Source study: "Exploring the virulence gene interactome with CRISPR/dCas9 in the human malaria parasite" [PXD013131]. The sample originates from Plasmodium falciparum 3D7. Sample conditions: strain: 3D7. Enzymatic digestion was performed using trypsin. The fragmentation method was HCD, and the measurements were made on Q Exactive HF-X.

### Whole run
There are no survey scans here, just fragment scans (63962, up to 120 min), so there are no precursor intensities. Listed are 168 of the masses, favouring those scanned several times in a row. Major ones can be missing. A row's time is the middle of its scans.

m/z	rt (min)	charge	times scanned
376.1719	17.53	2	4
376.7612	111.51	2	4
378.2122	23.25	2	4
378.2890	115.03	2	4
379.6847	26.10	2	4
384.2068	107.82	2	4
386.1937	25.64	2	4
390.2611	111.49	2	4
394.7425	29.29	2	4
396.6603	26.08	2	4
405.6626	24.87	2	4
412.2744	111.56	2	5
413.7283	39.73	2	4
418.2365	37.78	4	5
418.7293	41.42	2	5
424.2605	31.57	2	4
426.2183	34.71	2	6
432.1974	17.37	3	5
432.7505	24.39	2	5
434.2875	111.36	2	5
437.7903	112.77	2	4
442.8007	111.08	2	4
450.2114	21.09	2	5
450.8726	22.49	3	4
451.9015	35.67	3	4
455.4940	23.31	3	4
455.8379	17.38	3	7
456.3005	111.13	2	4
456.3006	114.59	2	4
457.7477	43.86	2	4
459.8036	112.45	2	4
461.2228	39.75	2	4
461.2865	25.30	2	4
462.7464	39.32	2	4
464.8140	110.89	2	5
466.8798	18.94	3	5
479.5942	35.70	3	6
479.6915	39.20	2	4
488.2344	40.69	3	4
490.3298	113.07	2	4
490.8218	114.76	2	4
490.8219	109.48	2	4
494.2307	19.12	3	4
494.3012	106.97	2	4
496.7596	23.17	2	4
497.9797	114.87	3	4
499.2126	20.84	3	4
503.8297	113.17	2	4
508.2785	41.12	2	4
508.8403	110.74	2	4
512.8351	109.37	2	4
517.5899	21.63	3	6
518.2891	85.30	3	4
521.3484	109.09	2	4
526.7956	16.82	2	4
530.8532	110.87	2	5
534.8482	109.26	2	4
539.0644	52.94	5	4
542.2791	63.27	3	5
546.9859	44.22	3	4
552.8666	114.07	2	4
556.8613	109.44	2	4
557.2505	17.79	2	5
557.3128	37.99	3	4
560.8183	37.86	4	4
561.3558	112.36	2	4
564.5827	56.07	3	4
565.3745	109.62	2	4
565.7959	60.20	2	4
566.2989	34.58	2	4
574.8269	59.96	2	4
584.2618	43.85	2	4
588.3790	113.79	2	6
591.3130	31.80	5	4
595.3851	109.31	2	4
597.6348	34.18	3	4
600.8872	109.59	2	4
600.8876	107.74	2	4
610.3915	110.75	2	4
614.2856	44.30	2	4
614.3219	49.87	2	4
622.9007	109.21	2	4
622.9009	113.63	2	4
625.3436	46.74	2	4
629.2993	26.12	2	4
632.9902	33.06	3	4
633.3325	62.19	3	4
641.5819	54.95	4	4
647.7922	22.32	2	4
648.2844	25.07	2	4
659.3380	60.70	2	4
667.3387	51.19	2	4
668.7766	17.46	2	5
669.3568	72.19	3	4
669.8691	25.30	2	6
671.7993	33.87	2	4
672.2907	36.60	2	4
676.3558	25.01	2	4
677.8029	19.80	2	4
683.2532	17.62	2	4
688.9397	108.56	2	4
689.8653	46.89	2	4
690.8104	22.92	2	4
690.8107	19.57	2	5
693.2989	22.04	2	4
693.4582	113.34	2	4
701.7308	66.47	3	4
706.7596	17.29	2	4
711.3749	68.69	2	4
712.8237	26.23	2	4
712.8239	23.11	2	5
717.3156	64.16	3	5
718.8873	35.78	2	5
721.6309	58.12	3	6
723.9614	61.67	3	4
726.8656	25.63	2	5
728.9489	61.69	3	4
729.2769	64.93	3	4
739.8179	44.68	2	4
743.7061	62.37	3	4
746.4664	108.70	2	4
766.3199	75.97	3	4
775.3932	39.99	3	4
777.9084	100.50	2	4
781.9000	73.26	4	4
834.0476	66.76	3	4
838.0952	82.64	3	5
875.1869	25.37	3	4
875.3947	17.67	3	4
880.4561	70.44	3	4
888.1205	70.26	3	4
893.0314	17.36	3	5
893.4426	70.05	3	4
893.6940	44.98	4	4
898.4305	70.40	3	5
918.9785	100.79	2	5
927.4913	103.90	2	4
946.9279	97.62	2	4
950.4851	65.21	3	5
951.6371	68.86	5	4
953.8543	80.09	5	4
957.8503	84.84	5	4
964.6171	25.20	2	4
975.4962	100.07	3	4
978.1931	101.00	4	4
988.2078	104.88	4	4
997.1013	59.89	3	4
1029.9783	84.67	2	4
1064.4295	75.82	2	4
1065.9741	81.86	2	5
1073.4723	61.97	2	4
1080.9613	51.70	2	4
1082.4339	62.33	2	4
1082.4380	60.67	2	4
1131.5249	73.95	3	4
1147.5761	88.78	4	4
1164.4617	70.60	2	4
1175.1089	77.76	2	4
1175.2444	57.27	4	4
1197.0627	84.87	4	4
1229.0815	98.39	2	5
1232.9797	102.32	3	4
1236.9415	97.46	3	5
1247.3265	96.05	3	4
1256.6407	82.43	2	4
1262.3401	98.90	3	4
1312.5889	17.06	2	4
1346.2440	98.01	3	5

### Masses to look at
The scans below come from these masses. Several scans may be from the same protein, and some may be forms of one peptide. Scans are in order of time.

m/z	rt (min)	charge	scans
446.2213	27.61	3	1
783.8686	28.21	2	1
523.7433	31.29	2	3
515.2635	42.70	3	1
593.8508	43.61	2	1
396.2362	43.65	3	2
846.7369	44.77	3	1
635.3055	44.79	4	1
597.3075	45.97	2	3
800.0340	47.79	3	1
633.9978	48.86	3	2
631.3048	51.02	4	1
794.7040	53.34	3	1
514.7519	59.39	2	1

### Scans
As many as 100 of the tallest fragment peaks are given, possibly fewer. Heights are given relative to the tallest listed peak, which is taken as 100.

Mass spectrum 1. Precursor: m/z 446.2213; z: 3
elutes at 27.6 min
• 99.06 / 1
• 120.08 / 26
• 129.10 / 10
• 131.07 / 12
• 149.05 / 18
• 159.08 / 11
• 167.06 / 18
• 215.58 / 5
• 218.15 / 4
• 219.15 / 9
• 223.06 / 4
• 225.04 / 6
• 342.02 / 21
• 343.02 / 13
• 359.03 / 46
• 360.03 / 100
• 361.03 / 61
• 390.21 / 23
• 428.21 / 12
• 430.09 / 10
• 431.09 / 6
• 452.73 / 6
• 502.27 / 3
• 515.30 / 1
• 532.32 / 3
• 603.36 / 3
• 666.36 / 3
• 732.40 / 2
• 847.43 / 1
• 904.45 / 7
Rank 1: DAFVGDEAQTKR
Estimated confidence: very likely
Close rivals: none found
Identified fragments: y(4) = 532.32; y(5) = 603.36; y(6) = 732.40; y(7) = 847.43; y(8) = 904.45; y(8)^2+ = 452.73; y(9)^2+ = 502.27; y(4)-17 = 515.30; a(2) = 159.08; F immonium = 120.08

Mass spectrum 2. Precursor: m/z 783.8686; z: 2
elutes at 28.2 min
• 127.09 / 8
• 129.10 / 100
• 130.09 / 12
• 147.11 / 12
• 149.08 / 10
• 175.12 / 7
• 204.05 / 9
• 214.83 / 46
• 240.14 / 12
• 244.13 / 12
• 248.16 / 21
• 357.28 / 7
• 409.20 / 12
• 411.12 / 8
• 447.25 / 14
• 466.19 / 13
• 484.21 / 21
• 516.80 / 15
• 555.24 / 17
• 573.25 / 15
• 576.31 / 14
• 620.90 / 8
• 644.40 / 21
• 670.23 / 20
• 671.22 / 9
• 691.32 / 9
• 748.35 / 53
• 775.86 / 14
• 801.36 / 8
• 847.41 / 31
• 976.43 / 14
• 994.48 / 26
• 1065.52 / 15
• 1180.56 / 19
Rank 1: EEKDAFVGDEAQTK
Estimated confidence: near certain
Close rivals: none found
Identified fragments: y(1) = 147.11; y(2) = 248.16; y(4) = 447.25; y(5) = 576.31; y(6) = 691.32; y(7) = 748.35; y(8) = 847.41; y(9) = 994.48; y(10) = 1065.52; y(11) = 1180.56; b(5) = 573.25; y(1)-18 = 129.10; y(1)-17 = 130.09; b(4)-18 = 484.21; b(5)-18 = 555.24; internal KD = 244.13

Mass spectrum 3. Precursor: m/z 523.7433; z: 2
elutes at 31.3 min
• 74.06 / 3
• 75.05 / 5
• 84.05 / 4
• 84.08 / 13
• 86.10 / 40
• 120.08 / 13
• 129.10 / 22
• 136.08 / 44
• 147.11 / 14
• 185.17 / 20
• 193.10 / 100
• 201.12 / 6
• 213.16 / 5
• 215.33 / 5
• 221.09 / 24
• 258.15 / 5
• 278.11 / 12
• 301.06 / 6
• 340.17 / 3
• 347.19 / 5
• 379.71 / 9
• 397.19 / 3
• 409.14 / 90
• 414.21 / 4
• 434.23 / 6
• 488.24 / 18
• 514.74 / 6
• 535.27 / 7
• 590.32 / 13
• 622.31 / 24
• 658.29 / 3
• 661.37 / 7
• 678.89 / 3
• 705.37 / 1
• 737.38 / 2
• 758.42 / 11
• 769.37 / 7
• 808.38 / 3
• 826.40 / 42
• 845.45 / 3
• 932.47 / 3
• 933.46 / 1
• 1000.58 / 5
Rank 1: GYGFSTSAEK
Estimated confidence: near certain
Close rivals: none found
Identified fragments: y(1) = 147.11; y(3) = 347.19; y(4) = 434.23; y(5) = 535.27; y(6) = 622.31; y(7) = 769.37; y(8) = 826.40; b(2) = 221.09; b(3) = 278.11; y(1)-18 = 129.10; y(2)-18 = 258.15; y(8)-18 = 808.38; a(2) = 193.10; precursor-18^2+ = 514.74; T immonium = 74.06; E-18 immonium = 84.05; K-17 immonium = 84.08; F immonium = 120.08; Y immonium = 136.08

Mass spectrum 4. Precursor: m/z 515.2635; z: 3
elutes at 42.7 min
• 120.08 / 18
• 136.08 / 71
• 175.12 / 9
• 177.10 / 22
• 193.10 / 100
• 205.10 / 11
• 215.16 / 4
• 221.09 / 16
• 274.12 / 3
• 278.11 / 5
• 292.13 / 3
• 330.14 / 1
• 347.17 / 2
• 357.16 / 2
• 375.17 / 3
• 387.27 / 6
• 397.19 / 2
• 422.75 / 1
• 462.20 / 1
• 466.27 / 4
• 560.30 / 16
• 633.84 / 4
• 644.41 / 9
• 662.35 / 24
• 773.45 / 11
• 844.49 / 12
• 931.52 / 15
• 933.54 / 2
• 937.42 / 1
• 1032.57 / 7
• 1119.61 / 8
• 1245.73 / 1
Relative to scan 3, this peptide measures about 497.30 Da heavier. Recurring here: that scan's b(2) and b(3). Moved by the same mass: scan 3's y(1) to 644.41 (y(5) here), y(3) to 844.49 (y(7) here), y(4) to 931.52 (y(8) here), y(5) to 1032.57 (y(9) here), y(6) to 1119.61 (y(10) here).
Rank 1: GYGFSTSAEKEIVR
Estimated confidence: near certain
Close rivals: none found
Identified fragments: y(1) = 175.12; y(3) = 387.27; y(5) = 644.41; y(6) = 773.45; y(7) = 844.49; y(7)^2+ = 422.75; y(8) = 931.52; y(8)^2+ = 466.27; y(9) = 1032.57; y(10) = 1119.61; y(10)^2+ = 560.30; y(11)^2+ = 633.84; y(12)^2+ = 662.35; b(2) = 221.09; b(3) = 278.11; a(2) = 193.10; internal GF-28 = 177.10; internal GF = 205.10; internal GFS-18 = 274.12; internal GFS = 292.13; F immonium = 120.08; Y immonium = 136.08

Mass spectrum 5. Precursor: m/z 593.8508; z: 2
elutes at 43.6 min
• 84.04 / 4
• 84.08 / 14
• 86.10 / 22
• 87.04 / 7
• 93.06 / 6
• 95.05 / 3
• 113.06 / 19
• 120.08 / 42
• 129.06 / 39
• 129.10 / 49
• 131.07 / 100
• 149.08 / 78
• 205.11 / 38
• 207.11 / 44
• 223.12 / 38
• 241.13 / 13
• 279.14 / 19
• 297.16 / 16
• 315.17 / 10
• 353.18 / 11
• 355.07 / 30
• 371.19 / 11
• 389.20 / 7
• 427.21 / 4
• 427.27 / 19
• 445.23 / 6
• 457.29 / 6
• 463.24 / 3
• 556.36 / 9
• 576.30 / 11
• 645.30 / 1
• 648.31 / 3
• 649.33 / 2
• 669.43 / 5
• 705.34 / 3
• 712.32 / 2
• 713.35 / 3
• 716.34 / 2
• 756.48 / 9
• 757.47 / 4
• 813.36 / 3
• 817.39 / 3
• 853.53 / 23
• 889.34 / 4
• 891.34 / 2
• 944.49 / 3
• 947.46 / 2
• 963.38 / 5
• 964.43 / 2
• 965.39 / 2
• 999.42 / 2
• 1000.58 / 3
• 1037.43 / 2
Rank 1: SVFPSIVGRPK
Estimated confidence: near certain
Close rivals: none found
Identified fragments: y(4) = 457.29; y(5) = 556.36; y(6) = 669.43; y(7) = 756.48; y(8) = 853.53; y(8)^2+ = 427.27; y(9) = 1000.58; y(1)-18 = 129.10; K-17 immonium = 84.08; L/I immonium = 86.10; F immonium = 120.08

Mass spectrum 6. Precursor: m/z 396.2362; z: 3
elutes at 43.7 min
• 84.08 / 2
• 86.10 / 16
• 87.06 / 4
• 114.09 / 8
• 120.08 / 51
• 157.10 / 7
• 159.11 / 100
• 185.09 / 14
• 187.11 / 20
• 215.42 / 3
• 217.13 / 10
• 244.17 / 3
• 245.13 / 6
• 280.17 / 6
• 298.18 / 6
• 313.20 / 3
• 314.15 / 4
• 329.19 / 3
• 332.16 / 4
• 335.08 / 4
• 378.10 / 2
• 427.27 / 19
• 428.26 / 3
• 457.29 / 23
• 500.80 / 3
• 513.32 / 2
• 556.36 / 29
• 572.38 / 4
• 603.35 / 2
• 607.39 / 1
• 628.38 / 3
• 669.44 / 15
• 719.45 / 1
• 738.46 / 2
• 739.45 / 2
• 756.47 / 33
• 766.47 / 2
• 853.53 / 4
The same neutral mass as scan 5, in a different charge state and at about the same time. Recurring here: scan 5's y(4), y(5), y(6), y(7), y(8) and y(8)^2+.
Rank 1: SVFPSIVGRPK
Estimated confidence: near certain
Close rivals: none found
Identified fragments: y(2) = 244.17; y(4) = 457.29; y(5) = 556.36; y(6) = 669.44; y(7) = 756.47; y(8) = 853.53; y(8)^2+ = 427.27; y(9)^2+ = 500.80; b(2) = 187.11; y(7)-18 = 738.46; y(7)-17 = 739.45; a(2) = 159.11; internal VG = 157.10; internal PS = 185.09; internal FP-28 = 217.13; internal FP = 245.13; internal PSI-18 = 280.17; internal PSI = 298.18; internal VGR = 313.20; internal FPS-18 = 314.15; internal FPS = 332.16; K-17 immonium = 84.08; L/I immonium = 86.10; F immonium = 120.08

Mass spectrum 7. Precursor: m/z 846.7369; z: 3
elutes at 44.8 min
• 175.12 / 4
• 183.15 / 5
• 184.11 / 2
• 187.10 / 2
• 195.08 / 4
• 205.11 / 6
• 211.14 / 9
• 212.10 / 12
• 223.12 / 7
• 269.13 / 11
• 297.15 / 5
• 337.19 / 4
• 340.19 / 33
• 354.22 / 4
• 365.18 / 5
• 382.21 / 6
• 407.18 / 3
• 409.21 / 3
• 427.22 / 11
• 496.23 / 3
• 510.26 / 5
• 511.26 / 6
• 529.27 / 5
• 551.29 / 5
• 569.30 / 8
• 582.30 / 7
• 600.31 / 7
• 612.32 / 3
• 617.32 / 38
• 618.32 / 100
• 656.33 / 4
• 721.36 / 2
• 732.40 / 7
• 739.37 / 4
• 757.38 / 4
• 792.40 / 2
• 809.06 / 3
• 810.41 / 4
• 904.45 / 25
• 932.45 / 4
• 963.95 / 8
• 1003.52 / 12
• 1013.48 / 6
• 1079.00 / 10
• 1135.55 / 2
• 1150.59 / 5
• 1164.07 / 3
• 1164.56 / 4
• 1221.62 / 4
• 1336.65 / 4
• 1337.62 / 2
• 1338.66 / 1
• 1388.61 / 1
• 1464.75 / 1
Rank 1: NPGIMVGM[Oxidation]EEKDAFVGDEAQTKR
Estimated confidence: near certain
Close rivals: none found
Identified fragments: y(1) = 175.12; y(6) = 732.40; y(8) = 904.45; y(9) = 1003.52; y(10) = 1150.59; y(11) = 1221.62; y(12) = 1336.65; y(13) = 1464.75; y(17)^2+ = 963.95; y(18)^2+ = 1013.48; y(19)^2+ = 1079.00; y(20)^2+ = 1135.55; b(2) = 212.10; b(3) = 269.13; b(4) = 382.21; b(6) = 612.32; b(13) = 1388.61; b(2)-17 = 195.08; b(4)-17 = 365.18; b(5)-17 = 496.23; a(2) = 184.11; a(4) = 354.22

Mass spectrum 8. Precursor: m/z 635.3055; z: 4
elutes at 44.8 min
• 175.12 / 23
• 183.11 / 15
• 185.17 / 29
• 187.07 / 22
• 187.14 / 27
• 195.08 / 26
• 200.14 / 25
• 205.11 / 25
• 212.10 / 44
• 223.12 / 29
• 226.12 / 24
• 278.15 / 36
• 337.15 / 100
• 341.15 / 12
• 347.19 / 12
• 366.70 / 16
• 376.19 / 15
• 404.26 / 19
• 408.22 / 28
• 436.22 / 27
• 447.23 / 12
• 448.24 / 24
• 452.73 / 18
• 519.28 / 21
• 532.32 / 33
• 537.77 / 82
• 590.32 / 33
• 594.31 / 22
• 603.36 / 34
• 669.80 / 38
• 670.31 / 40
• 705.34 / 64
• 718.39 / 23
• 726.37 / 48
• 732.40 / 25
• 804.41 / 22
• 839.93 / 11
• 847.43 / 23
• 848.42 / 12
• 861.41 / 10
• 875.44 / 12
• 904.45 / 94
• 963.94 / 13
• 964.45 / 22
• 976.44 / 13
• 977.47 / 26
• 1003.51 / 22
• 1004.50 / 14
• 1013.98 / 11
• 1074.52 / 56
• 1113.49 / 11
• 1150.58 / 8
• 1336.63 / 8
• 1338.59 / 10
Same neutral mass as scan 7, in a different charge state and at about the same time. Recurring here: that scan's b(2), y(1), y(6), y(8), y(9), y(10), y(12) and y(17)^2+.
Rank 1: NPGIMVGM[Oxidation]EEKDAFVGDEAQTKR
Estimated confidence: very likely
Close rivals: NPGIM[Oxidation]VGMEEKDAFVGDEAQTKR (long shot)
Identified fragments (first sequence): y(1) = 175.12; y(3) = 404.26; y(4) = 532.32; y(5) = 603.36; y(6) = 732.40; y(6)^2+ = 366.70; y(7) = 847.43; y(8) = 904.45; y(8)^2+ = 452.73; y(9) = 1003.51; y(10) = 1150.58; y(12) = 1336.63; y(17)^2+ = 963.94; b(2) = 212.10; y(18)-18^2+ = 1004.50; b(2)-17 = 195.08; b(6)-18 = 594.31; y(17)^2+ M+1 = 964.45

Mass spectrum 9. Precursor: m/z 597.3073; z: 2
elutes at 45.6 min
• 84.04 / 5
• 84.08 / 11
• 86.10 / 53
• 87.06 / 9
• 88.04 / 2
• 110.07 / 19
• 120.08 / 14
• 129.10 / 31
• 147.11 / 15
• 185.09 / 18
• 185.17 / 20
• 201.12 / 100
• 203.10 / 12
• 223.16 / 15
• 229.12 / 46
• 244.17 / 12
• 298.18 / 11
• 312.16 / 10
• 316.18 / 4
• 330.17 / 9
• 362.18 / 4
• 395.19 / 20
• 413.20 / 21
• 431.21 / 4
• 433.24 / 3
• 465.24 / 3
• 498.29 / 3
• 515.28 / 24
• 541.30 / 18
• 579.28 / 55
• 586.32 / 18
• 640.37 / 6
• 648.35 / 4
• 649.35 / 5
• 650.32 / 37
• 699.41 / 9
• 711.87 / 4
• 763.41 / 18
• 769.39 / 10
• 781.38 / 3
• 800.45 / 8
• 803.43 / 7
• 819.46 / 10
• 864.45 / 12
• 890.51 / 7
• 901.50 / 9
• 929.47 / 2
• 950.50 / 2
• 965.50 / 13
Rank 1: DITTLAPSTM[Oxidation]K
Estimated confidence: near certain
Close rivals: none found
Identified fragments: y(1) = 147.11; y(3) = 395.19; y(5) = 579.28; y(6) = 650.32; y(7) = 763.41; y(8) = 864.45; y(9) = 965.50; b(2) = 229.12; b(3) = 330.17; b(4) = 431.21; y(1)-18 = 129.10; y(5)-64 = 515.28; y(6)-64 = 586.32; y(7)-64 = 699.41; y(8)-64 = 800.45; y(9)-64 = 901.50; b(3)-18 = 312.16; b(4)-18 = 413.20; a(1) = 88.04; a(2) = 201.12; internal PS = 185.09; internal TT = 203.10; K-17 immonium = 84.08; L/I immonium = 86.10

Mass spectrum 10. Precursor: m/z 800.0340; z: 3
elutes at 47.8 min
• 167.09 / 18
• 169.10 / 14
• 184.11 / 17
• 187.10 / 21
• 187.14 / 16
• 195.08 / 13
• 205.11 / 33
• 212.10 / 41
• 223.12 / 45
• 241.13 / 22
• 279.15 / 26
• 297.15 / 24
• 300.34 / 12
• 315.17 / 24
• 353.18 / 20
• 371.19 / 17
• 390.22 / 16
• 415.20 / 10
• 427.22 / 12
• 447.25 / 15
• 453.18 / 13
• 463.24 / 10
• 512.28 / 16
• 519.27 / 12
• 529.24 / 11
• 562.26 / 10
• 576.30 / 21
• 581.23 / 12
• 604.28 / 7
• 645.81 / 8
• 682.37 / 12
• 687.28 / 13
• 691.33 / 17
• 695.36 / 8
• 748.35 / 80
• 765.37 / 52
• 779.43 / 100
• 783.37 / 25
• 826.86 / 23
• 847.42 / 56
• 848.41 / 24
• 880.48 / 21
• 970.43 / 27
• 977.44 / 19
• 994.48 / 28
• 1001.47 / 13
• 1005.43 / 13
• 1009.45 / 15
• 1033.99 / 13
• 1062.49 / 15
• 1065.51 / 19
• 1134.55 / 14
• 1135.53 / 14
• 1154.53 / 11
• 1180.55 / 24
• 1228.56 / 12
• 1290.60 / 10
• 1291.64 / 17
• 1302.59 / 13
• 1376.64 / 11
Compared with scan 2, the neutral mass is about 831.36 Da heavier. The peaks in common include scan 2's y(4), y(5), y(6), y(7), y(8), y(9), y(10) and y(11).
Rank 1: NPGIM[Oxidation]VGM[Oxidation]EEKDAFVGDEAQTK
Estimated confidence: very likely
Close rivals: none found
Identified fragments: y(4) = 447.25; y(5) = 576.30; y(6) = 691.33; y(7) = 748.35; y(8) = 847.42; y(9) = 994.48; y(10) = 1065.51; y(11) = 1180.55; b(2) = 212.10; b(5) = 529.24; y(8)-18^2+ = 415.20; y(9)-17 = 977.44; y(12)-17 = 1291.64; y(12)-18^2+ = 645.81; b(2)-17 = 195.08; a(2) = 184.11; a(3) = 241.13; internal KDA = 315.17

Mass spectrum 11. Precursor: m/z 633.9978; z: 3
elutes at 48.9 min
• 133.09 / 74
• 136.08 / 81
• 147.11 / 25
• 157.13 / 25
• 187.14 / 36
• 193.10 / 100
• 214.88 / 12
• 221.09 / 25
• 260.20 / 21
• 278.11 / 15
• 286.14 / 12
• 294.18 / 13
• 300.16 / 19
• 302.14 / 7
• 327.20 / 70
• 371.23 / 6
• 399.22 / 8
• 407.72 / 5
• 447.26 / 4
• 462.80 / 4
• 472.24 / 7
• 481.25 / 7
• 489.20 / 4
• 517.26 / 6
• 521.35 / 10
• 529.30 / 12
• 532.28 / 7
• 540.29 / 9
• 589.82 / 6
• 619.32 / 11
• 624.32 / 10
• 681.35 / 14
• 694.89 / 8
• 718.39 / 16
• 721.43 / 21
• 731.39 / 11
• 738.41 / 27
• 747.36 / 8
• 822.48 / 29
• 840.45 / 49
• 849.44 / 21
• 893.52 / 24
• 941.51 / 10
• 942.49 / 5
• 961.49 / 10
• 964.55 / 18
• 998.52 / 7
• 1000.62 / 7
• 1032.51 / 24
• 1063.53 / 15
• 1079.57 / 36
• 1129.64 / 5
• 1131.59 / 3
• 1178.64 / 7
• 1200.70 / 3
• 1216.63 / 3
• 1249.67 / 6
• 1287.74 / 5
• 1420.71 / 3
Compared with scan 4, the neutral mass is about 356.20 Da heavier. Shared peaks include that scan's b(2) and b(3). Moved by the same mass, divided by the ion's charge: that scan's y(5) to 1000.62 (y(8) here), y(7) to 1200.70 (y(10) here), y(8) to 1287.74 (y(11) here), y(10)^2+ to 738.41 (y(13)^2+ here), y(12)^2+ to 840.45 (y(15)^2+ here).
Rank 1: GYGFSTSAEKEIVRDIK
Estimated confidence: near certain
Close rivals: none found
Identified fragments: y(1) = 147.11; y(2) = 260.20; y(8) = 1000.62; y(10) = 1200.70; y(11) = 1287.74; y(12)^2+ = 694.89; y(13)^2+ = 738.41; y(15)^2+ = 840.45; b(2) = 221.09; b(3) = 278.11; a(2) = 193.10; internal KEI = 371.23; Y immonium = 136.08

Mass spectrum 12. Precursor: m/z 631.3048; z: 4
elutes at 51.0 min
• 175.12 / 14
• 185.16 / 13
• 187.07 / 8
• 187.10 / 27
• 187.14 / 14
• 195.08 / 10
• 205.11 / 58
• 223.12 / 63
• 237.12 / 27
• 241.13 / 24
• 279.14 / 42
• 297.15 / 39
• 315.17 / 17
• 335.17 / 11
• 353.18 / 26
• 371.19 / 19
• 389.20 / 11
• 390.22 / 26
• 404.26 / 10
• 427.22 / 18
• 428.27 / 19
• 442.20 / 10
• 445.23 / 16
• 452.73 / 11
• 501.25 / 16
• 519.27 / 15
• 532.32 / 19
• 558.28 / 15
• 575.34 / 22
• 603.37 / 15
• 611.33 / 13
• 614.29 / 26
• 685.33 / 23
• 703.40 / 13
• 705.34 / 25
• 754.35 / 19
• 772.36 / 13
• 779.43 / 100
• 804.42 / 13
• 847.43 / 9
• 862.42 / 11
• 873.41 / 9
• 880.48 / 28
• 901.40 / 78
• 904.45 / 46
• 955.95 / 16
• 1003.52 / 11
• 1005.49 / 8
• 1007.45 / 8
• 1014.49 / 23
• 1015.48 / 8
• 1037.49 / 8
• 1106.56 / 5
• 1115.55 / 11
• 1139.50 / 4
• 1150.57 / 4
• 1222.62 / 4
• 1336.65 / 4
Against scan 7, this peptide measures about 16.00 Da lighter. Shared peaks include scan 7's y(1), y(8), y(9), y(10) and y(12). Shifted by that mass, divided by the ion's charge: scan 7's y(17)^2+ to 955.95, y(18)^2+ to 1005.49.
Rank 1: NPGIMVGMEEKDAFVGDEAQTKR
Estimated confidence: near certain
Close rivals: none found
Identified fragments: y(1) = 175.12; y(3) = 404.26; y(4) = 532.32; y(5) = 603.37; y(7) = 847.43; y(8) = 904.45; y(8)^2+ = 452.73; y(9) = 1003.52; y(9)^3+ = 335.17; y(10) = 1150.57; y(11)^2+ = 611.33; y(12) = 1336.65; y(17)^2+ = 955.95; y(18)^2+ = 1005.49; b(2)-17 = 195.08; a(3) = 241.13

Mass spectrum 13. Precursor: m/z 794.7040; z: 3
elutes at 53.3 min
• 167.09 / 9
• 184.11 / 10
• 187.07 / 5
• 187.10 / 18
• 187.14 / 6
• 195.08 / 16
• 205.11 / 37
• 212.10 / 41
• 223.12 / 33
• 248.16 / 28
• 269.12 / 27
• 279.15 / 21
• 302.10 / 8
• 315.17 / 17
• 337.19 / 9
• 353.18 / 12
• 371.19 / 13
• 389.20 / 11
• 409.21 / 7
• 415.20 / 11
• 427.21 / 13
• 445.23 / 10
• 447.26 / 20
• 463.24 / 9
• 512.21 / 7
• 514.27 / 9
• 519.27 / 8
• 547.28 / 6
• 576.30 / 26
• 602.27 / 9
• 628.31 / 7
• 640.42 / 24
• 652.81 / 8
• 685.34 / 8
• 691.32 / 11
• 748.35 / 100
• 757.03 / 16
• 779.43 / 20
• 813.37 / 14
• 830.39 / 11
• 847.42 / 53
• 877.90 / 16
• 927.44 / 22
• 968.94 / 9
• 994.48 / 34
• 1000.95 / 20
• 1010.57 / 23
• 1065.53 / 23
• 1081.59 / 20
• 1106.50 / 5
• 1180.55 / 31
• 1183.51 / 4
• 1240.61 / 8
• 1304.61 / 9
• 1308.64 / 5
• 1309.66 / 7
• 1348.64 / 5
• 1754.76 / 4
Relative to scan 10, this peptide measures about 15.99 Da lighter. The peaks in common include scan 10's y(4), y(5), y(6), y(7), y(8), y(9), y(10) and y(11).
Rank 1: NPGIM[Oxidation]VGMEEKDAFVGDEAQTK
Estimated confidence: near certain
Close rivals: none found
Identified fragments: y(2) = 248.16; y(4) = 447.26; y(5) = 576.30; y(6) = 691.32; y(7) = 748.35; y(8) = 847.42; y(9) = 994.48; y(10) = 1065.53; y(11) = 1180.55; y(12) = 1308.64; y(16)^2+ = 877.90; y(17)^2+ = 927.44; y(18)^2+ = 1000.95; b(2) = 212.10; b(3) = 269.12; b(6) = 628.31; b(7) = 685.34; y(8)-17 = 830.39; y(8)-18^2+ = 415.20; b(2)-17 = 195.08; b(5)-17 = 512.21; a(2) = 184.11; internal DA = 187.07; internal GDE = 302.10; internal KDA = 315.17; internal PGIM[Oxidation]V = 514.27; y(12) M+1 = 1309.66

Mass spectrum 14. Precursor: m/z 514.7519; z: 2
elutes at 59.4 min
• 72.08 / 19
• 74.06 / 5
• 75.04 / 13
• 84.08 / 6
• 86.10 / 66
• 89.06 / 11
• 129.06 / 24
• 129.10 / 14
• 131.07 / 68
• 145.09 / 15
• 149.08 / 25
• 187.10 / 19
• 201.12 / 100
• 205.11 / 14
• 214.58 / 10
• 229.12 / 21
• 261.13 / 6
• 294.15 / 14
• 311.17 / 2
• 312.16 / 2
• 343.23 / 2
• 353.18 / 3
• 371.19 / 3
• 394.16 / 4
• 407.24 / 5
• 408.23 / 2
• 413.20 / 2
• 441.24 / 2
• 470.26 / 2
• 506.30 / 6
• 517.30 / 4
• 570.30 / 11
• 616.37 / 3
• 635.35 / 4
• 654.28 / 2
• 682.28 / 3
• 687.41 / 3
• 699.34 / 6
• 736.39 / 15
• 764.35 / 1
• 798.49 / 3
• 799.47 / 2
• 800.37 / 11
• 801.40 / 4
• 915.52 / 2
Rank 1: DLTEYLM[Oxidation]K
Estimated confidence: near certain
Close rivals: none found
Identified fragments: y(2) = 294.15; y(3) = 407.24; y(4) = 570.30; y(5) = 699.34; b(2) = 229.12; y(1)-18 = 129.10; y(3)-64 = 343.23; y(4)-64 = 506.30; y(5)-64 = 635.35; y(6)-64 = 736.39; b(3)-18 = 312.16; a(2) = 201.12; internal TEY = 394.16; T immonium = 74.06; K-17 immonium = 84.08; L/I immonium = 86.10

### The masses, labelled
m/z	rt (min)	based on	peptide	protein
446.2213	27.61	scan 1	DAFVGDEAQTKR	ACT1
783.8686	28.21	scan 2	EEKDAFVGDEAQTK	ACT1
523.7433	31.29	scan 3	GYGFSTSAEK	ACT1
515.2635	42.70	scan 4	GYGFSTSAEKEIVR	ACT1
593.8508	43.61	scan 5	SVFPSIVGRPK	ACT1
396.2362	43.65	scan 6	SVFPSIVGRPK	ACT1
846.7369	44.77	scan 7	NPGIMVGM[Oxidation]EEKDAFVGDEAQTKR	ACT1
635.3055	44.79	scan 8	NPGIMVGM[Oxidation]EEKDAFVGDEAQTKR (site uncertain)	ACT1
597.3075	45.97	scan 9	DITTLAPSTM[Oxidation]K	ACT1
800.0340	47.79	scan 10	NPGIM[Oxidation]VGM[Oxidation]EEKDAFVGDEAQTK	ACT1
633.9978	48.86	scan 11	GYGFSTSAEKEIVRDIK	ACT1
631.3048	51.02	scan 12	NPGIMVGMEEKDAFVGDEAQTKR	ACT1
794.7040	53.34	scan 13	NPGIM[Oxidation]VGMEEKDAFVGDEAQTK	ACT1
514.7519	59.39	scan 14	DLTEYLM[Oxidation]K	ACT1

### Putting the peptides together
- Scans 1, 2, 3, 4, 5, 6, 7, 8, 9, 10, 11, 12, 13 and 14: 10 peptides of Actin-1 (ACT1, Q8I4X0). These scans cover residues 30-63, 185-192, 198-214 and 317-327 of its 376 residues.